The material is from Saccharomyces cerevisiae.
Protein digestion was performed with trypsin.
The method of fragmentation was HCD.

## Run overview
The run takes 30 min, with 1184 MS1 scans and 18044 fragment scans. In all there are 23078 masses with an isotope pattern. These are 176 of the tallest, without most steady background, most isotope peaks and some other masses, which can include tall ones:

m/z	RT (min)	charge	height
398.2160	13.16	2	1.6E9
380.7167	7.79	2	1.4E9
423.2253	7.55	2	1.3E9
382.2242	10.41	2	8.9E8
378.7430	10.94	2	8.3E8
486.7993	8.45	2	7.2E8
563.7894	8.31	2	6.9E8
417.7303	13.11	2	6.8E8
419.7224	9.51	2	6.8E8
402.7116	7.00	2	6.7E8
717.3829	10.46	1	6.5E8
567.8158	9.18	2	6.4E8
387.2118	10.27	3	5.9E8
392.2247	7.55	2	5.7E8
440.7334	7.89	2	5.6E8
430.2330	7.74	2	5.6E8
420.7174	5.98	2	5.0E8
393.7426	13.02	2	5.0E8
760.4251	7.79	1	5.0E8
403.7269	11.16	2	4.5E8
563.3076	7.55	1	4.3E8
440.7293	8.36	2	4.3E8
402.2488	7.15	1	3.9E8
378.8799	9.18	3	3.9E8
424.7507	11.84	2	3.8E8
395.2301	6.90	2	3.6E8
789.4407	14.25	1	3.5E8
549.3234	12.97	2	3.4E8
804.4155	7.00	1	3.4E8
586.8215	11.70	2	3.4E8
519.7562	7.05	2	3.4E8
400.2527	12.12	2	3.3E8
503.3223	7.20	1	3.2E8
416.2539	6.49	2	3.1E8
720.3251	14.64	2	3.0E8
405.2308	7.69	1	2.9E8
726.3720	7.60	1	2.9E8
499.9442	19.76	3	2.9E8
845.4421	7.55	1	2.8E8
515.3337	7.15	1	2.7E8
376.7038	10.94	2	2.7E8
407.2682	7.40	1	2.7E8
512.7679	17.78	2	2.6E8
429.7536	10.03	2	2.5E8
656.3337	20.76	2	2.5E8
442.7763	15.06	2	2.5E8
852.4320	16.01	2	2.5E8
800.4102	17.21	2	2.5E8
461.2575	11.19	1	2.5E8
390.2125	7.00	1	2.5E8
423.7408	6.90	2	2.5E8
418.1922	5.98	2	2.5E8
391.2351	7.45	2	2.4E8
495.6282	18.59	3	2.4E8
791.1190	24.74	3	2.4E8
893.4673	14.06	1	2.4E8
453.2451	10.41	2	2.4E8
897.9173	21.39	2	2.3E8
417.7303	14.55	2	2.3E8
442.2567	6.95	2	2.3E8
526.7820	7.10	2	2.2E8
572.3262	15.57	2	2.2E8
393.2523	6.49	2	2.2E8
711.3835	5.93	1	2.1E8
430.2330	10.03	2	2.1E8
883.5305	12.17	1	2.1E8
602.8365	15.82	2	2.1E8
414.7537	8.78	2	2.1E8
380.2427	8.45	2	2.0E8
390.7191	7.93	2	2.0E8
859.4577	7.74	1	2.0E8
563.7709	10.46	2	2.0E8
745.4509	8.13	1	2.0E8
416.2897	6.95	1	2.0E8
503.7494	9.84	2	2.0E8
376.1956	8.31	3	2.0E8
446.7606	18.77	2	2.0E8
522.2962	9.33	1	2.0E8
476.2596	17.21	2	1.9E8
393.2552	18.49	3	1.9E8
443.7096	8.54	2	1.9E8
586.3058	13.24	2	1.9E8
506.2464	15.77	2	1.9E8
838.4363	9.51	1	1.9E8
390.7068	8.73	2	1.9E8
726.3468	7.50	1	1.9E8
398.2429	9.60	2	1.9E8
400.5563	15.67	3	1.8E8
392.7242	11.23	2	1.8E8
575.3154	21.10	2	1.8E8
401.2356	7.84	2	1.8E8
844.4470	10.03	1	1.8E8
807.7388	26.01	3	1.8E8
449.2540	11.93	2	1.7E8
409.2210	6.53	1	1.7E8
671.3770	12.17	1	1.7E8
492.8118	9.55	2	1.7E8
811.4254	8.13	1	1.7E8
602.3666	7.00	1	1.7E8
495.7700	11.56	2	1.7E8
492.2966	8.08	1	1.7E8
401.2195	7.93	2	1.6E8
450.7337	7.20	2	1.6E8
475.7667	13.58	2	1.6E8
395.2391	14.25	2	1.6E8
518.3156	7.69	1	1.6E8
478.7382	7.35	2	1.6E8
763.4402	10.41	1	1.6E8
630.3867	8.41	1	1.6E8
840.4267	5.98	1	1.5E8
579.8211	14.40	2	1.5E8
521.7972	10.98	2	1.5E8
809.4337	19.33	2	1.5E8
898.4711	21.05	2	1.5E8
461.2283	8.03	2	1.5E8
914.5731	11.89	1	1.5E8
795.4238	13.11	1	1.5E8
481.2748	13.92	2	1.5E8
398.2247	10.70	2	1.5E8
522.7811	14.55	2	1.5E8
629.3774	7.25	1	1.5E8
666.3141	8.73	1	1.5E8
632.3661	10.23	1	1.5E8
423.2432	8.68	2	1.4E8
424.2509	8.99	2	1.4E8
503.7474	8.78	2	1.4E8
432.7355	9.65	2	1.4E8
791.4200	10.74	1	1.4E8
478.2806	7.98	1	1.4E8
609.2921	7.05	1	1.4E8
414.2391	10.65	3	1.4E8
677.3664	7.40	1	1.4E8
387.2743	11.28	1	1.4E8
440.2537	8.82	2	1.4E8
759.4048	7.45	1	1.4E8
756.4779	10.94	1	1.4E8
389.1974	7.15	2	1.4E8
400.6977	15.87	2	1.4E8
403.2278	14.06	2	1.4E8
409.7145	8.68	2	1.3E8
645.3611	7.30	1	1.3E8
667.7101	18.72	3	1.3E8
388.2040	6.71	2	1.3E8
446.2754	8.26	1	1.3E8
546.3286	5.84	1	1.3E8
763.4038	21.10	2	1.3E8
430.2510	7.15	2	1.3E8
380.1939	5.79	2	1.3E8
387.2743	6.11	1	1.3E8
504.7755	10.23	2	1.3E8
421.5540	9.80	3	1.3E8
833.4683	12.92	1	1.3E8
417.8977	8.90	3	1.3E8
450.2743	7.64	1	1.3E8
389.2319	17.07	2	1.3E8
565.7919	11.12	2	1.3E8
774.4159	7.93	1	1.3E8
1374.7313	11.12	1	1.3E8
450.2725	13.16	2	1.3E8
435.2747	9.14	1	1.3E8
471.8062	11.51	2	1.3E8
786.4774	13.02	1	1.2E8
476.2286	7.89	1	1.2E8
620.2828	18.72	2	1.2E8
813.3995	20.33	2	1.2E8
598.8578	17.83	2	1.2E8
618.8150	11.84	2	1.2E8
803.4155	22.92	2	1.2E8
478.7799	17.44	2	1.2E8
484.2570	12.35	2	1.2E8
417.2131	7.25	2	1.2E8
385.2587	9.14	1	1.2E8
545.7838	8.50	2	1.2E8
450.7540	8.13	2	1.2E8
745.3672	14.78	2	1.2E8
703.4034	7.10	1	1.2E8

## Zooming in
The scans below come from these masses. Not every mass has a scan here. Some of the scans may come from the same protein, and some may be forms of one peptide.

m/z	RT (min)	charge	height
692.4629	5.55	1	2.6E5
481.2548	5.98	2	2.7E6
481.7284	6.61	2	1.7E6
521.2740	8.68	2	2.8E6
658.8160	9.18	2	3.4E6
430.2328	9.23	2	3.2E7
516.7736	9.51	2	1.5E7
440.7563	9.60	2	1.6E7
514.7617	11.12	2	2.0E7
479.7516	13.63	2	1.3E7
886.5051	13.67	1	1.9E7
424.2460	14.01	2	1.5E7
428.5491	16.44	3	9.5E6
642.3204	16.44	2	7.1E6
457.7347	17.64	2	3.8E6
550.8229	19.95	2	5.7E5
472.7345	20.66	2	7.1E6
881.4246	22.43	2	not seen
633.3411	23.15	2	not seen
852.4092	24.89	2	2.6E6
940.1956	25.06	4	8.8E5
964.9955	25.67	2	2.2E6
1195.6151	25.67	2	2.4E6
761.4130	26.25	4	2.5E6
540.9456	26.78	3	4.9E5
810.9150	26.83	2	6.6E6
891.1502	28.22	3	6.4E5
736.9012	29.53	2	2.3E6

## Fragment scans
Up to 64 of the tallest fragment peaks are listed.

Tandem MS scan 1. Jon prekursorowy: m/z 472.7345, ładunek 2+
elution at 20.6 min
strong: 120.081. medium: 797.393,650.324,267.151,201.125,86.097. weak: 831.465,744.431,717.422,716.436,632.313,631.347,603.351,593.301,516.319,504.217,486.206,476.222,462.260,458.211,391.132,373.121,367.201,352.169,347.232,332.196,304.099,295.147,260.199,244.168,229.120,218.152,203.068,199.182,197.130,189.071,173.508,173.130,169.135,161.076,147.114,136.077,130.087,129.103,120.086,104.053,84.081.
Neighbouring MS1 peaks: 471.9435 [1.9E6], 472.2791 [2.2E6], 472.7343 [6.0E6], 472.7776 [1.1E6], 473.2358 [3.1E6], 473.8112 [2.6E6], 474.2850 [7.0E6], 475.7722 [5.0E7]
Fragment annotation: 147.114 y1 +K, 260.199 y2 +L, 347.232 y3 +S, 462.260 y4 +D, 593.301 y5 +M, 650.324 y6 +G, 797.393 y7 +F, 295.147 b2 +FF, 352.169 b3 +G, 129.103 y1-H2O, 130.087 y1-NH3, 632.313 y6-H2O, 267.151 a2, 161.076 internal GM-CO, 173.130 internal SL-CO, 189.071 internal GM, 201.125 internal SL, 203.068 internal DS, 304.099 internal GMD, 391.132 internal GMDS, 84.081 imm. K-NH3, 86.097 imm. L/I, 104.053 imm. M, 120.081 imm. F
First choice: FFGMDSLK
Conf.: almost certain, 99%
Not ruled out: nothing close
From: Phosphatidylethanolamine N-methyltransferase (CHO2, P05374)

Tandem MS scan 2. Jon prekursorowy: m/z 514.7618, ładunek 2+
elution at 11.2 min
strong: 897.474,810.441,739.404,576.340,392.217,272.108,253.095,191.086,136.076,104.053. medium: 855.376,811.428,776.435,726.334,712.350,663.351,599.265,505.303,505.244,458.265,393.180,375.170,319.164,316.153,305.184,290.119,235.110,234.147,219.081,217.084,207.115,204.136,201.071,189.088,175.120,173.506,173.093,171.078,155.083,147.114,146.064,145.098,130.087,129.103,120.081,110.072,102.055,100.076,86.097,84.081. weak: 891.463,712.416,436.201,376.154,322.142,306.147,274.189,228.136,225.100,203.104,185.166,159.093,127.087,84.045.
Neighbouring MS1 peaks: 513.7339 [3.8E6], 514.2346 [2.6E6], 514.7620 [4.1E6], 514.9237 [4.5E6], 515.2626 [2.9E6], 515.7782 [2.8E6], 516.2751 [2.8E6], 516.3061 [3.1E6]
Fragment annotation: 147.114 y1 +K, 234.147 y2 +S, 305.184 y3 +A, 392.217 y4 +S, 505.303 y5 +I, 576.340 y6 +A, 739.404 y7 +Y, 810.441 y8 +A, 897.474 y9 +S, 219.081 b2 +MS, 290.119 b3 +A, 129.103 y1-H2O, 130.087 y1-NH3, 201.071 b2-H2O, 272.108 b3-H2O, 191.086 a2, 207.115 internal AY-CO, 235.110 internal AY, 306.147 internal AYA, 322.142 internal SAY, 393.180 internal SAYA, 84.081 imm. K-NH3, 86.097 imm. L/I, 104.053 imm. M, 136.076 imm. Y
First choice: MSAYAISASK
Conf.: almost certain, 99%
Not ruled out: nothing close
From: Phosphoribosylaminoimidazole carboxylase (ADE2, P21264)

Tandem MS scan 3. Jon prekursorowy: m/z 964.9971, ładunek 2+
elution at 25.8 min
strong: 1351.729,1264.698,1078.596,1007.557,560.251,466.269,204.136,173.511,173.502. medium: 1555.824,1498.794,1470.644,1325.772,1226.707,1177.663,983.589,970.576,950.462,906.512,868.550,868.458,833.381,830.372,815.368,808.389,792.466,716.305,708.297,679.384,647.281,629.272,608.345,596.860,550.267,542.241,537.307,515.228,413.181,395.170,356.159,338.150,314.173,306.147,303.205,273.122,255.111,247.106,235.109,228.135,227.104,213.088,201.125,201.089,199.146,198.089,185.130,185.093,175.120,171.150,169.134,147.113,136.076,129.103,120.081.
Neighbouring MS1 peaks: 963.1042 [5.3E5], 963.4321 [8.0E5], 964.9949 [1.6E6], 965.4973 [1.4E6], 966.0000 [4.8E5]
Fragment annotation: 147.113 y1 +K, 204.136 y2 +G, 303.205 y3 +V, 466.269 y4 +Y, 537.307 y5 +A, 608.345 y6 +A, 679.384 y7 +A, 792.466 y8 +L, 906.512 y9 +N, 1007.557 y10 +T, 1078.596 y11 +A, 1177.663 y12 +V, 1264.698 y13 +S, 1351.729 y14 +S, 1498.794 y15 +F, 1555.824 y16 +G, 273.122 b4, 129.103 y1-H2O, 255.111 b4-H2O, 356.159 b5-H2O, 413.181 b6-H2O, 560.251 b7-H2O, 647.281 b8-H2O, 833.381 b10-H2O, 185.130 internal LA, 228.135 internal NL, 235.109 internal FS, 306.147 internal TGF, 120.081 imm. F, 136.076 imm. Y
First choice: GGGTTGFSSVATNLAAAYVGK
Conf.: almost certain, 99%
Not ruled out: nothing close
From: Phosphoserine aminotransferase (SER1, P33330)

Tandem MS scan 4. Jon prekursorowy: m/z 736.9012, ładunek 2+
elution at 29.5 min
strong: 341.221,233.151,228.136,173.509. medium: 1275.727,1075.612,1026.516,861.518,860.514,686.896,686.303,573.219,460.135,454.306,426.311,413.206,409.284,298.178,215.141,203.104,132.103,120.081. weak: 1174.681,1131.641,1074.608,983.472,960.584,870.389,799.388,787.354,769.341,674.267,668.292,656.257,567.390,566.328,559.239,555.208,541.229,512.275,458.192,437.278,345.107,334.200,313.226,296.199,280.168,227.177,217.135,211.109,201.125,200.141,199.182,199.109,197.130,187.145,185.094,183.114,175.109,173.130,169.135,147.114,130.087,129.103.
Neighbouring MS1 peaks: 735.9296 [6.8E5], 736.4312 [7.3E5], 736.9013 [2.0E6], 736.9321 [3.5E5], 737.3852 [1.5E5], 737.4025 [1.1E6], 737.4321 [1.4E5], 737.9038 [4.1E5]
Fragment annotation: 132.103 y1 +L, 233.151 y2 +T, 334.200 y3 +T, 228.136 b2 +LN, 341.221 b3 +L, 454.306 b4 +I, 567.390 b5 +L, 1026.516 b10, 215.141 y2-H2O, 211.109 b2-NH3, 437.278 b4-NH3, 200.141 a2, 313.226 a3, 426.311 a4, 175.109 internal TT-CO, 185.094 internal TT-H2O, 199.182 internal LI-CO, 203.104 internal TT, 227.177 internal LI, 345.107 internal DDGG
First choice: LNLILDDGGDLTTL
Conf.: almost certain, 99%
Not ruled out: nothing close
From: Adenosylhomocysteinase (SAH1, P39954)

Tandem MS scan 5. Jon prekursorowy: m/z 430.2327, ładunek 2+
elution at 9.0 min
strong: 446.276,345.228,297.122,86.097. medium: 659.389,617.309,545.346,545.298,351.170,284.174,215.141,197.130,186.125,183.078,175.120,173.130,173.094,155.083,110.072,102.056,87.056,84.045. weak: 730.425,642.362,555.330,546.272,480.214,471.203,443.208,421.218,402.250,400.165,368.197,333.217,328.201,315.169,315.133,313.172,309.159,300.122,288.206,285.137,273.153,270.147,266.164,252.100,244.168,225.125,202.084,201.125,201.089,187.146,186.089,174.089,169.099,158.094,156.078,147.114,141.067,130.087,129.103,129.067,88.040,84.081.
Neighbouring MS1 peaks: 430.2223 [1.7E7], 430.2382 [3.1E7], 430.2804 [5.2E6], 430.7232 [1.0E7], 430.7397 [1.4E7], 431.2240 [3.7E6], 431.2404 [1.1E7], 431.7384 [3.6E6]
Fragment annotation: 147.114 y1 +K, 333.217 y3 +SV, 545.298 y5 +PD, 273.153 y5^2, 202.084 b2 +NS, 315.169 b3 +L, 129.103 y1-H2O, 130.087 y1-NH3, 87.056 a1, 174.089 a2, 84.081 imm. K-NH3, 86.097 imm. L/I, 88.040 imm. D
First choice: NSLPDSVK
Conf.: highly likely, 95%
Not ruled out: nothing close
From: Eukaryotic translation initiation factor 6 (TIF6, Q12522)

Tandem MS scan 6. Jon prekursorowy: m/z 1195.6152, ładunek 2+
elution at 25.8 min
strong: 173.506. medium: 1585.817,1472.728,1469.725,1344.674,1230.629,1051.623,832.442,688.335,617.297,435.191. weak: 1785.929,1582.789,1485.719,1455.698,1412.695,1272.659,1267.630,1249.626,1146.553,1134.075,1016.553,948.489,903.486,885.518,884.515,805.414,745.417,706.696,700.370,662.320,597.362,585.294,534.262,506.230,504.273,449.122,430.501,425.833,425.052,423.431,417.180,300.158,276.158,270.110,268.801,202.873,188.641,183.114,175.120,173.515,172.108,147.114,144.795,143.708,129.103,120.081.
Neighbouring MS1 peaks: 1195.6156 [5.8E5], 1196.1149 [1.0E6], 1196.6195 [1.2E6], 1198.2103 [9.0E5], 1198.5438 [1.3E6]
Fragment annotation: 147.114 y1 +K, 276.158 y2 +E, 504.273 y4 +DI, 745.417 y6 +QI, 832.442 y7 +S, 903.486 y8 +A, 1230.629 y11 +PET, 1344.674 y12 +N, 1472.728 y13 +Q, 1585.817 y14 +L, 1785.929 y16 +SL, 435.191 b4, 506.230 b5 +A, 805.414 b8 +VSL, 129.103 y1-H2O, 1455.698 y13-NH3, 270.110 b3-H2O, 417.180 b4-H2O, 1469.725 b14-H2O, 120.081 imm. F
First choice: ASEFAVSLLQNPETASQIDIEK
Conf.: almost certain, 99%
Not ruled out: nothing close
From: Clathrin heavy chain (CHC1, P22137)

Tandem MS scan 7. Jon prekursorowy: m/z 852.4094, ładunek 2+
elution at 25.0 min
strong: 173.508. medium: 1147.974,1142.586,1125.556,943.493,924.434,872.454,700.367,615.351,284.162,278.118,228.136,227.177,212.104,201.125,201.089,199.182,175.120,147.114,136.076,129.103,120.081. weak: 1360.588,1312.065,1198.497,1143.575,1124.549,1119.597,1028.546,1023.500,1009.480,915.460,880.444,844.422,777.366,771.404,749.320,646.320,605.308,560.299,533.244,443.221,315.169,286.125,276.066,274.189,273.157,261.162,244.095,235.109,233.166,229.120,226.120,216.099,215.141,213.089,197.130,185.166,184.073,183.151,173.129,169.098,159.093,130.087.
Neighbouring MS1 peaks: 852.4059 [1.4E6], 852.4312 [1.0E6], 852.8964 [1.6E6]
Fragment annotation: 175.120 y1 +R, 274.189 y2 +V, 646.320 y6, 777.366 y7 +M, 924.434 y8 +F, 1023.500 y9 +V, 1124.549 y10 +T, 120.081 imm. F, 1125.556 y10+i
First choice: FGLTC[+57.0215]TVFMGAEDVR selected as M+1
Conf.: highly likely, 90%
Not ruled out: nothing close
From: Tryptophan synthase (TRP5, P00931)

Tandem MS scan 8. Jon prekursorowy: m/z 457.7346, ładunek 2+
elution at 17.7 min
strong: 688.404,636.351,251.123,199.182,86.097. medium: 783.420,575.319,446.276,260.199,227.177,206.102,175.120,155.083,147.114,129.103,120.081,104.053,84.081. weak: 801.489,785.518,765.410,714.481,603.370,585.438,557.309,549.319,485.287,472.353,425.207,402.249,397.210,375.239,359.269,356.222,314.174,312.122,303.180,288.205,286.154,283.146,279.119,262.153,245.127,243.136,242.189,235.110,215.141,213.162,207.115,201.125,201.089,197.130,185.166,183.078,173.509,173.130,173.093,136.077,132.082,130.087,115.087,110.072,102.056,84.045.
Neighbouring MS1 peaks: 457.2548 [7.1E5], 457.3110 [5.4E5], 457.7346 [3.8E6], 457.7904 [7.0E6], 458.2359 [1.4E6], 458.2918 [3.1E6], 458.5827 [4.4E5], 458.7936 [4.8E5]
Fragment annotation: 175.120 y1 +R, 303.180 y2 +Q, 402.249 y3 +V, 549.319 y4 +F, 636.351 y5 +S, 783.420 y6 +F, 279.119 b2 +MF, 286.154 y2-NH3, 765.410 y6-H2O, 251.123 a2, 84.045 imm. Q-NH3, 104.053 imm. M, 120.081 imm. F
First choice: MFSFVQR
Conf.: almost certain, 99%
Not ruled out: nothing close
From: Signal peptidase complex subunit 3 (SPC3, Q12133)

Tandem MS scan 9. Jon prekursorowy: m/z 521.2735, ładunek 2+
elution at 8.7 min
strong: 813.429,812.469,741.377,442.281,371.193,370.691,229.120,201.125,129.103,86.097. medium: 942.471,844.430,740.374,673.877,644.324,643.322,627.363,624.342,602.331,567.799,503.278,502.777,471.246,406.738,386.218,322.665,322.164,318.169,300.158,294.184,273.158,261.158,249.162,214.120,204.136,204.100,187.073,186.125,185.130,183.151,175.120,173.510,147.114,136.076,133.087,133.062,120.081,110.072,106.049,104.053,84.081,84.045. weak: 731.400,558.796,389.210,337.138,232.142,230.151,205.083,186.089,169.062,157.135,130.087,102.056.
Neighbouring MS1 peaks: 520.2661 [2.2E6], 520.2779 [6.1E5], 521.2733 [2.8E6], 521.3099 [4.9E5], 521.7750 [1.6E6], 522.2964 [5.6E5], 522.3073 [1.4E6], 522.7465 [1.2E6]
Fragment annotation: 175.120 y1 +R, 232.142 y2 +G, 442.281 y4 +PI, 627.363 y6 +GQ, 813.429 y8 +AD, 942.471 y9 +E, 229.120 b2 +VE, 300.158 b3 +A, 201.125 a2, 84.045 imm. E-H2O, 86.097 imm. L/I, 102.056 imm. E
First choice: VEADGQPIGR
Conf.: almost certain, 99%
Not ruled out: nothing close
From: Peptidyl-prolyl cis-trans isomerase (CPR1, P14832)

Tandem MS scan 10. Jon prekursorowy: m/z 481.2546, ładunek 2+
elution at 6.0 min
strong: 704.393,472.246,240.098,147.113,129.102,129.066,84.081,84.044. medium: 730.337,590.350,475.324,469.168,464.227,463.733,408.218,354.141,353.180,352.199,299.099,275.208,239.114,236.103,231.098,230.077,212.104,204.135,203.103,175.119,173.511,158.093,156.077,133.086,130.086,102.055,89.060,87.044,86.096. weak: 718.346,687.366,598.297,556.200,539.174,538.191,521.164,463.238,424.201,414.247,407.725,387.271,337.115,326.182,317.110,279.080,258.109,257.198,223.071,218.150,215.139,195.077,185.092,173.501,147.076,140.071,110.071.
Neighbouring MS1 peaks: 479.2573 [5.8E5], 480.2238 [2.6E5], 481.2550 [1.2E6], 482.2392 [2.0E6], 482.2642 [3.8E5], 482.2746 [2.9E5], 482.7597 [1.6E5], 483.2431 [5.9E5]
Fragment annotation: 147.113 y1 +K, 275.208 y2 +K, 475.324 y4 +SI, 590.350 y5 +D, 704.393 y6 +N, 258.109 b2 +EQ, 129.102 y1-H2O, 130.086 y1-NH3, 257.198 y2-H2O, 687.366 y6-NH3, 407.725 y7-H2O^2, 408.218 y7-NH3^2, 240.098 b2-H2O, 354.141 b3-H2O, 469.168 b4-H2O, 556.200 b5-H2O, 102.055 a1, 472.246 precursor-H2O^2, 299.099 internal NDS-H2O, 317.110 internal NDS, 84.044 imm. E-H2O, 84.081 imm. K-NH3, 86.096 imm. L/I
First choice: EQNDSIKK
Conf.: almost certain, 99%
Not ruled out: nothing close
From: Clathrin heavy chain (CHC1, P22137)

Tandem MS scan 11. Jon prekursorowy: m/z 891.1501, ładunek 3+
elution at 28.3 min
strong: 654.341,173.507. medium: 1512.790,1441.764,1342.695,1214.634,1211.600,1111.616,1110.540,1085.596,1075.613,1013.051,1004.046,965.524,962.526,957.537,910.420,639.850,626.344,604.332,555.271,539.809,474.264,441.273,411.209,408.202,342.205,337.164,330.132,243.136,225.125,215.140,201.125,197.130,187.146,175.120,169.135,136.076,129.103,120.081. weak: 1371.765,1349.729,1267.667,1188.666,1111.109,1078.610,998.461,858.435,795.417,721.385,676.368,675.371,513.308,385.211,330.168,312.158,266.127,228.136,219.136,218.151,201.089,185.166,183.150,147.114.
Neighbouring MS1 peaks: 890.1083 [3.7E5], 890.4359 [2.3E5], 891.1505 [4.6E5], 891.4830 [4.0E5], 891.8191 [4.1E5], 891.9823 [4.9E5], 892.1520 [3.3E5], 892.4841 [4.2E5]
Fragment annotation: 219.136 y2 +IS, 266.127 b3 +GAH, 337.164 b4 +A, 408.202 b5 +A, 555.271 b6 +F, 654.341 b7 +V, 965.524 b10 +PTL, 1078.610 b11 +L, 539.809 b11^2, 604.332 b12^2 +E, 639.850 b13^2 +A, 1349.729 b14 +A, 675.371 b14^2, 1512.790 b15 +Y, 962.526 b19^2, 1013.051 b20^2 +T, 1111.109 b22^2 +PV, 201.125 y2-H2O, 474.264 b10-H2O^2, 1004.046 b20-H2O^2, 626.344 a7, 385.211 internal LEAA, 120.081 imm. F, 136.076 imm. Y, 1111.616 b22^2+i
First choice: GAHAAFVPTLLEAAYKPSVTPVMTIS
Conf.: almost certain, 99%
Not ruled out: nothing close
From: Pentafunctional AROM polypeptide (ARO1, P08566)

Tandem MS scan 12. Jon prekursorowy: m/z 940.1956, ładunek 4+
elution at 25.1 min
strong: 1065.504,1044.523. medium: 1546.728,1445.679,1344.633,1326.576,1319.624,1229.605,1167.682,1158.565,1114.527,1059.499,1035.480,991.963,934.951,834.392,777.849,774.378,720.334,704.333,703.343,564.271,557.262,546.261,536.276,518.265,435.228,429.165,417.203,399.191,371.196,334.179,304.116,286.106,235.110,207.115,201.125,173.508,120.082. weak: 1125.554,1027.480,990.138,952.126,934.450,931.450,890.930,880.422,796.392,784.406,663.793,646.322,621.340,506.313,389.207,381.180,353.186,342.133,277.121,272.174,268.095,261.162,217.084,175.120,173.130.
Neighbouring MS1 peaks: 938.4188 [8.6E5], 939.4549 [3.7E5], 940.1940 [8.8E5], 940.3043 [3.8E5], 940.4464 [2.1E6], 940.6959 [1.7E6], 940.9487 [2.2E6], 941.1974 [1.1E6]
Fragment annotation: 175.120 y1 +R, 272.174 y2 +P, 703.343 y6, 774.378 y7 +A, 1326.576 y12, 663.793 y12^2, 720.334 y13^2 +L, 777.849 y14^2 +D, 834.392 y15^2 +I, 890.930 y16^2 +I, 934.450 y17^2 +S, 991.963 y18^2 +D, 1035.480 y19^2 +S, 1319.624 y25^2, 990.138 y28^3 +DSK, 1065.504 y30^3 +PE, 1114.527 y31^3 +F, 217.084 b2 +ES, 304.116 b3 +S, 417.203 b4 +L, 564.271 b5 +F, 286.106 b3-H2O, 399.191 b4-H2O, 546.261 b5-H2O, 389.207 a4, 536.276 a5, 173.130 internal SL-CO, 201.125 internal SL, 261.162 internal LF, 342.133 internal PED, 429.165 internal PEDS, 435.228 internal SSLF, 557.262 internal PEDSK, 120.082 imm. F, 934.951 y17^2+i
First choice: ESSLFPEDSKPAASELSDSIIDLGEDNHASENTPR
Conf.: almost certain, 99%
Not ruled out: nothing close
From: Autophagy-related protein 33 (ATG33, A7A1N4)

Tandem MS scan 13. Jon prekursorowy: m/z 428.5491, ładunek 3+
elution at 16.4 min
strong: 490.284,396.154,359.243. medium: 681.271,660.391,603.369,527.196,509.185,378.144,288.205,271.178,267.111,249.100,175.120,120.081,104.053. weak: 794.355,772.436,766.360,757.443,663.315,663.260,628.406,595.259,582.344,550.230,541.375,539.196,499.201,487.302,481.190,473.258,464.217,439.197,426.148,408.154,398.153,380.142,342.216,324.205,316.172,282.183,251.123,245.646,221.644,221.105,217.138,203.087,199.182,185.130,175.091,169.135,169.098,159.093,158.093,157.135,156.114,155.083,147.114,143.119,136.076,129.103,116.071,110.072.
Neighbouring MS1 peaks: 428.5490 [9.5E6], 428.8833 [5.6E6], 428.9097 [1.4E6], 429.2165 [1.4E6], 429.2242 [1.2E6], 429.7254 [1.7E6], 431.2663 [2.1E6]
Fragment annotation: 175.120 y1 +R, 288.205 y2 +I, 359.243 y3 +A, 490.284 y4 +M, 245.646 y4^2, 603.369 y5 +L, 660.391 y6 +G, 757.443 y7 +P, 267.111 b2 +EH, 396.154 b3 +E, 527.196 b4 +M, 681.271 b6 +PG, 794.355 b7 +L, 158.093 y1-NH3, 271.178 y2-NH3, 342.216 y3-NH3, 473.258 y4-NH3, 249.100 b2-H2O, 378.144 b3-H2O, 509.185 b4-H2O, 663.260 b6-H2O, 499.201 a4, 766.360 a7, 155.083 internal PG, 157.135 internal AI-CO, 175.091 internal MA-CO, 185.130 internal AI, 203.087 internal MA, 316.172 internal LMA, 380.142 internal HEM-H2O, 398.153 internal HEM, 104.053 imm. M, 110.072 imm. H
First choice: EHEMPGLMAIR
Conf.: almost certain, 99%
Not ruled out: nothing close
From: Adenosylhomocysteinase (SAH1, P39954)

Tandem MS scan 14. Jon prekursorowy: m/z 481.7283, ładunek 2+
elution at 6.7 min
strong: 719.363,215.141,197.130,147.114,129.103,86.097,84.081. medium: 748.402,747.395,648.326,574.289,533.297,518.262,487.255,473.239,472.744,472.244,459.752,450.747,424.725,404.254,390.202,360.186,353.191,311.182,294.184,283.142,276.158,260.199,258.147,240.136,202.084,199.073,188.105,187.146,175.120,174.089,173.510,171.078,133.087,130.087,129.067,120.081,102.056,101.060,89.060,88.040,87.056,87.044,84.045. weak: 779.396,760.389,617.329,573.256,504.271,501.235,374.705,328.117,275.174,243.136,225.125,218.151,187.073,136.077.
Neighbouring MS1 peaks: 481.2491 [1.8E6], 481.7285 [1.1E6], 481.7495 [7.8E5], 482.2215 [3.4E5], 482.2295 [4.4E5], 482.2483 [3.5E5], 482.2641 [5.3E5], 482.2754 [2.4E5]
Fragment annotation: 147.114 y1 +K, 275.174 y2 +Q, 390.202 y3 +D, 518.262 y4 +Q, 617.329 y5 +V, 573.256 b5, 129.103 y1-H2O, 130.087 y1-NH3, 258.147 y2-NH3, 501.235 y4-NH3, 199.073 b2-H2O, 328.117 b3-H2O, 102.056 a1, 84.045 imm. E-H2O, 84.081 imm. K-NH3, 88.040 imm. D
First choice: ESEVQDQK
Conf.: highly likely, 90%
Not ruled out: nothing close
From: Acid phosphatase PHO12 (PHO12, P38693) (or a close relative)

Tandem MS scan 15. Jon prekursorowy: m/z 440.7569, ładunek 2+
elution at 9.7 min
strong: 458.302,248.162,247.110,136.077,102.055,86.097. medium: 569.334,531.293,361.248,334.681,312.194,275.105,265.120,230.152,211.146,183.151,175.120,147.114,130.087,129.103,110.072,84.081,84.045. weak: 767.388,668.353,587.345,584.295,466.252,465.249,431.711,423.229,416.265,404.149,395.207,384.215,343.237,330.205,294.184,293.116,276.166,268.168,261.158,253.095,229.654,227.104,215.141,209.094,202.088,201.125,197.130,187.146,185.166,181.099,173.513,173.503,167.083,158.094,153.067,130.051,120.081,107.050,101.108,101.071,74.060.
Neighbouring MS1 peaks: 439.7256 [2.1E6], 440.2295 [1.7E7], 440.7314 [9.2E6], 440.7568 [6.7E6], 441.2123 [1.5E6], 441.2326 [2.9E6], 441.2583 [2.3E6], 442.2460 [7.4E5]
Fragment annotation: 175.120 y1 +R, 416.265 y4 +GLA, 531.293 y5 +D, 668.353 y6 +H, 334.681 y6^2, 384.215 y7^2 +V, 465.249 b4, 158.094 y1-NH3, 185.166 a2, 86.097 imm. L/I, 110.072 imm. H
First choice: LVHDGLAR
Conf.: more likely than not, 80%
Not ruled out: nothing close
From: Small ribosomal subunit protein eS12 (RPS12, P48589), if the peptide is right

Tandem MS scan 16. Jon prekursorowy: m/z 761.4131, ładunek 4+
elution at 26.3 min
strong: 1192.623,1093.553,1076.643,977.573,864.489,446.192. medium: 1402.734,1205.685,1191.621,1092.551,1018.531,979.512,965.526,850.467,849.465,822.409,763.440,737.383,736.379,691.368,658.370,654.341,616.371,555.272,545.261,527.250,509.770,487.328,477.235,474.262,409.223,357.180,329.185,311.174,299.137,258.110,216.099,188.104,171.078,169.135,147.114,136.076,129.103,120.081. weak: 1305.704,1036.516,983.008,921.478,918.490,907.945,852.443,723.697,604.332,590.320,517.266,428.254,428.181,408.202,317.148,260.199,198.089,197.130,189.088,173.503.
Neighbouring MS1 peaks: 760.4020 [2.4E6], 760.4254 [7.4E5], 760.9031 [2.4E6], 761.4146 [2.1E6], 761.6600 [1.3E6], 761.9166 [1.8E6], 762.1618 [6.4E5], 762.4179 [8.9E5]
Relative to scan 11, the neutral mass is about 371.19 Da heavier. Shared peaks include that scan's b5, b6, b7, b10 and b12^2. Shifted by that mass: that scan's y2 to 590.320 (y5 here).
Fragment annotation: 147.114 y1 +K, 477.235 y4 +SQD, 590.320 y5 +I, 691.368 y6 +T, 822.409 y7 +M, 921.478 y8 +V, 1018.531 y9 +P, 509.770 y9^2, 1402.734 y13, 918.490 y17^2, 983.008 y18^2 +E, 408.202 b5, 555.272 b6 +F, 654.341 b7 +V, 852.443 b9 +PT, 965.526 b10 +L, 604.332 b12^2 +LE, 129.103 y1-H2O, 474.262 b10-H2O^2, 311.174 internal ISQ-H2O, 329.185 internal ISQ, 120.081 imm. F, 136.076 imm. Y
First choice: GAHAAFVPTLLEAAYKPSVTPVMTISQDK
Conf.: almost certain, 99%
Not ruled out: nothing close
From: Pentafunctional AROM polypeptide (ARO1, P08566)

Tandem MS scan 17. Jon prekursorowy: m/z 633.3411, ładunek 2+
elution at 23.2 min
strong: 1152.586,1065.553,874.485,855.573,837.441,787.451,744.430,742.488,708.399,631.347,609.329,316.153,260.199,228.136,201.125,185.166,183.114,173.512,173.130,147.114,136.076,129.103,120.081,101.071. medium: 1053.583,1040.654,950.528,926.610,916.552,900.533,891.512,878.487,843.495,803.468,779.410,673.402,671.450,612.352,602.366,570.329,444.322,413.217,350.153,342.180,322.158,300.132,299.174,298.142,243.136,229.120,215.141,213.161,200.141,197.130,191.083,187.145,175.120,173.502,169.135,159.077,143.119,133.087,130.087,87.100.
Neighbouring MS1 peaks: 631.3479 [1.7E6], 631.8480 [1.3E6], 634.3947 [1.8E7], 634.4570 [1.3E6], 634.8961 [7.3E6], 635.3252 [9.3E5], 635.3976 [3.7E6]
Fragment annotation: 147.114 y1 +K, 260.199 y2 +L, 609.329 y5 +SFD, 708.399 y6 +V, 837.441 y7 +E, 950.528 y8 +L, 1065.553 y9 +D, 1152.586 y10 +S, 201.125 b2 +LS, 316.153 b3 +D, 129.103 y1-H2O, 130.087 y1-NH3, 183.114 b2-H2O, 298.142 b3-H2O, 173.130 a2, 120.081 imm. F
First choice: LSDLEVSFDLK
Conf.: almost certain, 99%
Not ruled out: nothing close
From: Actin-interacting protein 1 (AIP1, P46680)

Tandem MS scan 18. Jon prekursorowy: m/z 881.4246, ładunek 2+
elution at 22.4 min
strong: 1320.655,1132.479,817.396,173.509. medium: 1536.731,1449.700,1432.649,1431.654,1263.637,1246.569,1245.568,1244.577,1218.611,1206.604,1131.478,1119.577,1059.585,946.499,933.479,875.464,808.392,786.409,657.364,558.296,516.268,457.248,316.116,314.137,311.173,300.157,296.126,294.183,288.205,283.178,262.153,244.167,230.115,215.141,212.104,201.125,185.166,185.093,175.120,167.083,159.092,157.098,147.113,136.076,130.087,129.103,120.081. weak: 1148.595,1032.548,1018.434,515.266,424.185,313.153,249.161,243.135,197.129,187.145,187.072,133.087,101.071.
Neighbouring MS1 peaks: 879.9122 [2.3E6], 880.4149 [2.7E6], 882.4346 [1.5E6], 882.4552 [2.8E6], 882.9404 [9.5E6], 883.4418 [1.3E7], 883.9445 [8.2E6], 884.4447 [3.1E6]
Fragment annotation: 147.113 y1 +K, 294.183 y2 +F, 457.248 y3 +Y, 558.296 y4 +T, 657.364 y5 +V, 786.409 y6 +E, 933.479 y7 +F, 1032.548 y8 +V, 1119.577 y9 +S, 1206.604 y10 +S, 1263.637 y11 +G, 1320.655 y12 +G, 1449.700 y13 +E, 1536.731 y14 +S, 817.396 y15^2 +P, 313.153 b4, 129.103 y1-H2O, 130.087 y1-NH3, 808.392 y15-H2O^2, 424.185 b5-H2O, 101.071 a2, 157.098 internal PS-CO, 167.083 internal PS-H2O, 185.093 internal PS, 187.072 internal EG, 201.125 internal VT, 296.126 internal PSE-H2O, 314.137 internal PSE, 120.081 imm. F, 136.076 imm. Y
First choice: GAPSEGGSSVFEVTYFK
Conf.: almost certain, 99%
Not ruled out: nothing close
From: Aspartate--tRNA ligase, cytoplasmic (DPS1, P04802)

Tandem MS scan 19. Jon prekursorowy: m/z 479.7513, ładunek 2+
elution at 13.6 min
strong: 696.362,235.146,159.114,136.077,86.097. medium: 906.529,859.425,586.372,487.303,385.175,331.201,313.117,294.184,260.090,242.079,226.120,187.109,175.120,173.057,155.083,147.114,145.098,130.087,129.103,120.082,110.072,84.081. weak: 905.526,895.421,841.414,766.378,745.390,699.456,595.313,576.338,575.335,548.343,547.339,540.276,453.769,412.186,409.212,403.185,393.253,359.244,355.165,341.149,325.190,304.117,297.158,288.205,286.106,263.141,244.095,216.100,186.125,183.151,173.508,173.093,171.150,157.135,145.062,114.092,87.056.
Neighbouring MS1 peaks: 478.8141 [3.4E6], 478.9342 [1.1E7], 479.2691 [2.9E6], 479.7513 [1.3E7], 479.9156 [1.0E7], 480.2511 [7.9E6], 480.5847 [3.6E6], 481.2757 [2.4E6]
Fragment annotation: 147.114 y1 +K, 294.184 y2 +F, 393.253 y3 +V, 595.313 y5 +DS, 696.362 y6 +T, 859.425 y7 +Y, 263.141 b2 +VY, 129.103 y1-H2O, 130.087 y1-NH3, 841.414 y7-H2O, 235.146 a2, 286.106 internal TDS-H2O, 304.117 internal TDS, 403.185 internal TDSV, 84.081 imm. K-NH3, 120.082 imm. F, 136.077 imm. Y
First choice: VYTDSVFK
Conf.: almost certain, 99%
Not ruled out: nothing close
From: Pentafunctional AROM polypeptide (ARO1, P08566)
Further peaks fit a co-eluting peptide: DGSLVQIAR, charge 2, m/z 479.77; its peaks: 173.057 b2, 175.120 y1, 260.090 b3, 359.244 y3, 487.303 y4, 586.372 y5, 699.456 y6

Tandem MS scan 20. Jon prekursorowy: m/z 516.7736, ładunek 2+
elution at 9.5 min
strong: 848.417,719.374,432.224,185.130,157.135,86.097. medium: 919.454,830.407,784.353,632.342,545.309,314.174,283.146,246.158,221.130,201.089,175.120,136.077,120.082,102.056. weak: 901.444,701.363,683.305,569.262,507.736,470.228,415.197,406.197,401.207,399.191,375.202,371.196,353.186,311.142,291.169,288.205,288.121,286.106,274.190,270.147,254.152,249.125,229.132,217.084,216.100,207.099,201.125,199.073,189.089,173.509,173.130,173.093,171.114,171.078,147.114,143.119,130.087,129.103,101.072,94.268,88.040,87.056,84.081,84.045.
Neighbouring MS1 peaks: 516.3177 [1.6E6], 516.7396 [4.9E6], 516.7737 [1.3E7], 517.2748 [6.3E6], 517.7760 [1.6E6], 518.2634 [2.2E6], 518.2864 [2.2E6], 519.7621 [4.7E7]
Fragment annotation: 175.120 y1 +R, 246.158 y2 +A, 375.202 y3 +E, 432.224 y4 +G, 545.309 y5 +I, 632.342 y6 +S, 719.374 y7 +S, 848.417 y8 +E, 919.454 y9 +A, 185.130 b2 +LA, 314.174 b3 +E, 401.207 b4 +S, 229.132 y2-NH3, 415.197 y4-NH3, 701.363 y7-H2O, 830.407 y8-H2O, 901.444 y9-H2O, 470.228 b5-H2O, 157.135 a2, 143.119 internal IG-CO, 171.114 internal IG, 173.093 internal AE-CO, 173.130 internal SI-CO, 189.089 internal ES-CO, 199.073 internal ES-H2O, 201.089 internal AE, 201.125 internal SI, 217.084 internal ES, 288.121 internal AES, 371.196 internal IGEA, 84.045 imm. E-H2O, 86.097 imm. L/I, 102.056 imm. E
First choice: LAESSIGEAR
Conf.: almost certain, 99%
Not ruled out: nothing close
From: Translation machinery-associated protein 22 (TMA22, P47089)

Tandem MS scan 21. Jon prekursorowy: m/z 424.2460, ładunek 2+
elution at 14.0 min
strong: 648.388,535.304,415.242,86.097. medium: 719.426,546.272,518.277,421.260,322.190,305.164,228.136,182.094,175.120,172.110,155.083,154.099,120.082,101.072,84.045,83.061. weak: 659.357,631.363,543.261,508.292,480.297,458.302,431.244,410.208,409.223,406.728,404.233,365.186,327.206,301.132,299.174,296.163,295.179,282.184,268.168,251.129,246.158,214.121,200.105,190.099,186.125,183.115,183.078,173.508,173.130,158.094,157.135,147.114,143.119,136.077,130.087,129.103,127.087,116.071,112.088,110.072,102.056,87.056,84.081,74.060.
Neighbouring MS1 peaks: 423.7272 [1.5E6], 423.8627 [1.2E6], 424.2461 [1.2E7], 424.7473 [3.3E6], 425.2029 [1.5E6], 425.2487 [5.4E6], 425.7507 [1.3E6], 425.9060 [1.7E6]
Fragment annotation: 175.120 y1 +R, 322.190 y2 +F, 421.260 y3 +V, 535.304 y4 +N, 648.388 y5 +L, 719.426 y6 +A, 200.105 b2 +QA, 158.094 y1-NH3, 305.164 y2-NH3, 404.233 y3-NH3, 518.277 y4-NH3, 631.363 y5-NH3, 182.094 b2-H2O, 183.078 b2-NH3, 295.179 b3-H2O, 296.163 b3-NH3, 409.223 b4-H2O, 410.208 b4-NH3, 508.292 b5-H2O, 101.072 a1, 172.110 a2, 415.242 precursor-H2O^2, 186.125 internal NV-CO, 214.121 internal NV, 228.136 internal LN, 299.174 internal ALN, 327.206 internal LNV, 84.045 imm. Q-NH3, 86.097 imm. L/I, 87.056 imm. N, 112.088 imm. R-NH3, 120.082 imm. F
First choice: QALNVFR
Conf.: almost certain, 99%
Not ruled out: nothing close
From: Tryptophan synthase (TRP5, P00931)

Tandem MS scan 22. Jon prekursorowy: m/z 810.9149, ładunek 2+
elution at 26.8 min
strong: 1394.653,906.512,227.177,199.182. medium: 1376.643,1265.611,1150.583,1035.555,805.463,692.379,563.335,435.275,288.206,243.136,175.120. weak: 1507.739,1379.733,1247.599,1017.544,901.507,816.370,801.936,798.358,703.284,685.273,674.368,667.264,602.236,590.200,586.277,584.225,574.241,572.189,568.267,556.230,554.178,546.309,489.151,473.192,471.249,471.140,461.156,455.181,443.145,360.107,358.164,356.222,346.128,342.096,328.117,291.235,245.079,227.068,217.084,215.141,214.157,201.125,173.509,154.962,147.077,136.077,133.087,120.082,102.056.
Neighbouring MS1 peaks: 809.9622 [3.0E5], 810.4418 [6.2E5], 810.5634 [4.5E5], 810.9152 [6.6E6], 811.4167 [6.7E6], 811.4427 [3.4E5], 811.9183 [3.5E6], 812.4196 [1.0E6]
Fragment annotation: 175.120 y1 +R, 288.206 y2 +L, 435.275 y3 +F, 563.335 y4 +Q, 692.379 y5 +E, 805.463 y6 +L, 906.512 y7 +T, 1035.555 y8 +E, 1150.583 y9 +D, 1265.611 y10 +D, 1394.653 y11 +E, 1507.739 y12 +L, 227.177 b2 +LL, 356.222 b3 +E, 471.249 b4 +D, 586.277 b5 +D, 816.370 b7 +ET, 546.309 y4-NH3, 674.368 y5-H2O, 1017.544 y8-H2O, 1247.599 y10-H2O, 1376.643 y11-H2O, 568.267 b5-H2O, 798.358 b7-H2O, 199.182 a2, 215.141 internal TL, 217.084 internal ED-CO, 227.068 internal ED-H2O, 243.136 internal LE, 245.079 internal ED, 328.117 internal DET-H2O, 342.096 internal EDD-H2O, 346.128 internal DET, 358.164 internal LED, 360.107 internal EDD, 461.156 internal DDET, 473.192 internal LEDD, 489.151 internal EDDE, 102.056 imm. E, 120.082 imm. F
First choice: LLEDDETLEQFLR
Conf.: almost certain, 99%
Not ruled out: nothing close
From: Fimbrin (SAC6, P32599)

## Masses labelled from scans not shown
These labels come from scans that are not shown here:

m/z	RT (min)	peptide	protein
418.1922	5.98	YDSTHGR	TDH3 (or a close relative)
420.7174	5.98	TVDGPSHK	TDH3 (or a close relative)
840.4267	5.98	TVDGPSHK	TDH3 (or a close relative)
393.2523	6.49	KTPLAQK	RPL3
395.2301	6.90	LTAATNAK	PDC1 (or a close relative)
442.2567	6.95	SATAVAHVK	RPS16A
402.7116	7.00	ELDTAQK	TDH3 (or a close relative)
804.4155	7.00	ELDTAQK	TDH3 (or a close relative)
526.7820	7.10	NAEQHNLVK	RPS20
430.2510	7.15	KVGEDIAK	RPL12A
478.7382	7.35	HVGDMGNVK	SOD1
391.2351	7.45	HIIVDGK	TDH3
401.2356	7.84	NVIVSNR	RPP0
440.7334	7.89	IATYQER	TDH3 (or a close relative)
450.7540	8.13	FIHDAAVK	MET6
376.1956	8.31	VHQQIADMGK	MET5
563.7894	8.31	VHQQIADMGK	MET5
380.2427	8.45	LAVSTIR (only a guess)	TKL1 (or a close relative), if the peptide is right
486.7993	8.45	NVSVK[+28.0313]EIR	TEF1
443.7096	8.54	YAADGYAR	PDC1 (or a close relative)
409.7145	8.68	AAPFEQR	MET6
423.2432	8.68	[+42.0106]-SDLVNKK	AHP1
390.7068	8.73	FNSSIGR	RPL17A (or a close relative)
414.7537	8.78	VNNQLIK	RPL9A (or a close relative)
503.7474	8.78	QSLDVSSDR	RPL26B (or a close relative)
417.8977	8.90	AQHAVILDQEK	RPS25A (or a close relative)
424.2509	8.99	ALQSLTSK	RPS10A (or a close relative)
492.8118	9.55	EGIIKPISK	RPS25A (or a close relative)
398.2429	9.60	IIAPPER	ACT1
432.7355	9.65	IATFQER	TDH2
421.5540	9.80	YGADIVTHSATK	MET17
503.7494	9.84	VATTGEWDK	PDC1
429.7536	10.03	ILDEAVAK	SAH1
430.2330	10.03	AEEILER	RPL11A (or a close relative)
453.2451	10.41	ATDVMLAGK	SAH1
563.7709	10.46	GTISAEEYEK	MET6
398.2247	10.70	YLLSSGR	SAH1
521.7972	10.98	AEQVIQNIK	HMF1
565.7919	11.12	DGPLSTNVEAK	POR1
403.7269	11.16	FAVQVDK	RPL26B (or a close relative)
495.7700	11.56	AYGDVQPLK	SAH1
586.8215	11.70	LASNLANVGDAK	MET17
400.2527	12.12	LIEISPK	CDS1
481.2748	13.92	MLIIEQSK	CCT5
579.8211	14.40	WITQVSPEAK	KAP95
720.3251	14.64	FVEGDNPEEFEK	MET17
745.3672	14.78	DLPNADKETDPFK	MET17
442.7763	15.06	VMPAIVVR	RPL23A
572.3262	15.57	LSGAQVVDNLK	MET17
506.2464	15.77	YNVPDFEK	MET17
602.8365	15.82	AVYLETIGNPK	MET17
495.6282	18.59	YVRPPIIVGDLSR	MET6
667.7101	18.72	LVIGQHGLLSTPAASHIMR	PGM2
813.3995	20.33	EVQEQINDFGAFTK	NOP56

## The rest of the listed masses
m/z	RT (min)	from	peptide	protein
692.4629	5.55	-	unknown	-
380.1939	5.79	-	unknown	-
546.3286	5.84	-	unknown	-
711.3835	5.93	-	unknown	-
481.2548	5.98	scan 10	EQNDSIKK	CHC1
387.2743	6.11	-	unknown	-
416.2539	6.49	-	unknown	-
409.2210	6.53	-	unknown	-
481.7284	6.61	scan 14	ESEVQDQK	PHO12 (or a close relative)
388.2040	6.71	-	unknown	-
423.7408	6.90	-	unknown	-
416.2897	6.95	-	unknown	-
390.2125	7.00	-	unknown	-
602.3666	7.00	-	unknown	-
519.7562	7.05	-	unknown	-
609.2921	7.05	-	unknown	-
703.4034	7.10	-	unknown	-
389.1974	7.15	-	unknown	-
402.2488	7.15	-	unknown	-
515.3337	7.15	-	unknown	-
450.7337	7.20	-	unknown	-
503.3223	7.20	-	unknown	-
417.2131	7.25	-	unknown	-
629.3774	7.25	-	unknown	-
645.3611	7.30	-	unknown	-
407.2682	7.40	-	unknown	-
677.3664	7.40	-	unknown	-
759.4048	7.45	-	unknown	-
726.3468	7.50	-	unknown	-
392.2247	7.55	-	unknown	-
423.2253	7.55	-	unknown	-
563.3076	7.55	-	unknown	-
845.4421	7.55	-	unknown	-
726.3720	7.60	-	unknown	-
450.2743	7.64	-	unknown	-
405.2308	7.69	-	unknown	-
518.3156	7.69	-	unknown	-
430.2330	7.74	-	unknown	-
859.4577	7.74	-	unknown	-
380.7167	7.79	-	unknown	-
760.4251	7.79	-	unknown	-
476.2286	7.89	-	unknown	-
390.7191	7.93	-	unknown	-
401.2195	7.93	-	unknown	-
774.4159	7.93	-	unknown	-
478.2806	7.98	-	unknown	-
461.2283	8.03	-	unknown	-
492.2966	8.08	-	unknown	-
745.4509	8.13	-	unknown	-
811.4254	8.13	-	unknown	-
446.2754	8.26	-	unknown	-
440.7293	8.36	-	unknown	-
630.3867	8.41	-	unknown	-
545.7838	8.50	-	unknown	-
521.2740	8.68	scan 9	VEADGQPIGR	CPR1
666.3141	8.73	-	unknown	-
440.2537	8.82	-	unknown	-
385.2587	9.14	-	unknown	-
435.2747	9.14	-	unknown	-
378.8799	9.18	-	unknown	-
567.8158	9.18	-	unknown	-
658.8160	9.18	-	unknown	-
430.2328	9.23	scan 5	NSLPDSVK	TIF6
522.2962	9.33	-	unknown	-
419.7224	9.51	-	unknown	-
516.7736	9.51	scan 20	LAESSIGEAR	TMA22
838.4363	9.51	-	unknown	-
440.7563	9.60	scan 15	LVHDGLAR (uncertain)	RPS12, if the peptide is right
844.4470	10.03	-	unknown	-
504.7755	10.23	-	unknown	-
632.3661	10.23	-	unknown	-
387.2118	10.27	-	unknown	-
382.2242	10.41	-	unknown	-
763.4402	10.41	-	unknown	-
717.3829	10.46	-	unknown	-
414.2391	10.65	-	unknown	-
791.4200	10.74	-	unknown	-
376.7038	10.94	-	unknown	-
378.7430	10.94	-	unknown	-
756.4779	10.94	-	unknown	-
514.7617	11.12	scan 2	MSAYAISASK	ADE2
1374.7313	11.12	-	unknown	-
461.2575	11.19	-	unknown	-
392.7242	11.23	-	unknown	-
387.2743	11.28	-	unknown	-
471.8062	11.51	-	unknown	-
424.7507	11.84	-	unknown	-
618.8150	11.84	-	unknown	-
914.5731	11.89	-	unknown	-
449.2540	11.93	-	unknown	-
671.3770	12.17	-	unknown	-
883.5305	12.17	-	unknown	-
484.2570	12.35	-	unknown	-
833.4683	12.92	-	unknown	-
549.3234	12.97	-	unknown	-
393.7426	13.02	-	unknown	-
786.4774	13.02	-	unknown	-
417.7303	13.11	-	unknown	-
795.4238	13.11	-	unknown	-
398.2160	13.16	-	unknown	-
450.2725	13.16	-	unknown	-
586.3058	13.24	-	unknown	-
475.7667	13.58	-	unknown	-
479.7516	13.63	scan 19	VYTDSVFK	ARO1
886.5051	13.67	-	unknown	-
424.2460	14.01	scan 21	QALNVFR	TRP5
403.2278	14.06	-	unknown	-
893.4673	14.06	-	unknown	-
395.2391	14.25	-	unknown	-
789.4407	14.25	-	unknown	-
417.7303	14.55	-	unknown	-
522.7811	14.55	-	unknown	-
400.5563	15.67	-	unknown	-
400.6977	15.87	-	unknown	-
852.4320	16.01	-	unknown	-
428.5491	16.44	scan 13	EHEMPGLMAIR	SAH1
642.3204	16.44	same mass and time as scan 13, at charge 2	EHEMPGLMAIR	SAH1
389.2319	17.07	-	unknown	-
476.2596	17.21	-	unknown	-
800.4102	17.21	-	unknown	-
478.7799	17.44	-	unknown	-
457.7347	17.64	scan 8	MFSFVQR	SPC3
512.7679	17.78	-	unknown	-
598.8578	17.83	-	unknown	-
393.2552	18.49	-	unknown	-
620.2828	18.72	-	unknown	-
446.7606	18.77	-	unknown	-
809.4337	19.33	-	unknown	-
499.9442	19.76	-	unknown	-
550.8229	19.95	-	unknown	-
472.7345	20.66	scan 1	FFGMDSLK	CHO2
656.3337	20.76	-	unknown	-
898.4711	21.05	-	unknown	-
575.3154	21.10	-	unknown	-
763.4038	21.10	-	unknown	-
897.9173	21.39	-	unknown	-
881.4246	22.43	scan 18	GAPSEGGSSVFEVTYFK	DPS1
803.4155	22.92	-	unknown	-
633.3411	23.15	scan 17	LSDLEVSFDLK	AIP1
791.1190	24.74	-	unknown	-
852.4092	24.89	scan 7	FGLTC[+57.0215]TVFMGAEDVR selected as M+1	TRP5
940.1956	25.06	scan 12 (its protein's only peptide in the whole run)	ESSLFPEDSKPAASELSDSIIDLGEDNHASENTPR	ATG33 (rests on one peptide)
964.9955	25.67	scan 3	GGGTTGFSSVATNLAAAYVGK	SER1
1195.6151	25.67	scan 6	ASEFAVSLLQNPETASQIDIEK	CHC1
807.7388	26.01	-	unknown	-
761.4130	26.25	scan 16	GAHAAFVPTLLEAAYKPSVTPVMTISQDK	ARO1
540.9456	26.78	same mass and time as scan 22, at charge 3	LLEDDETLEQFLR	SAC6
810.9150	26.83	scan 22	LLEDDETLEQFLR	SAC6
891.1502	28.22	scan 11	GAHAAFVPTLLEAAYKPSVTPVMTIS	ARO1
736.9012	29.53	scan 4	LNLILDDGGDLTTL	SAH1

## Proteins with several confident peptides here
- Scans 4 and 13: 2 peptides of Adenosylhomocysteinase (SAH1, P39954). These scans cover residues 27-37 and 128-141 of its 449 residues.
- Scans 6 and 10: 2 peptides of Clathrin heavy chain (CHC1, P22137). These scans cover residues 533-554 and 1611-1618 of its 1653 residues.
- Scans 7 and 21: 2 peptides of Tryptophan synthase (TRP5, P00931). These scans cover residues 423-437 and 439-445 of its 707 residues.
- Scans 11, 16 and 19: 3 peptides of Pentafunctional AROM polypeptide (ARO1, P08566). These scans cover residues 562-569 and 1520-1548 of its 1588 residues.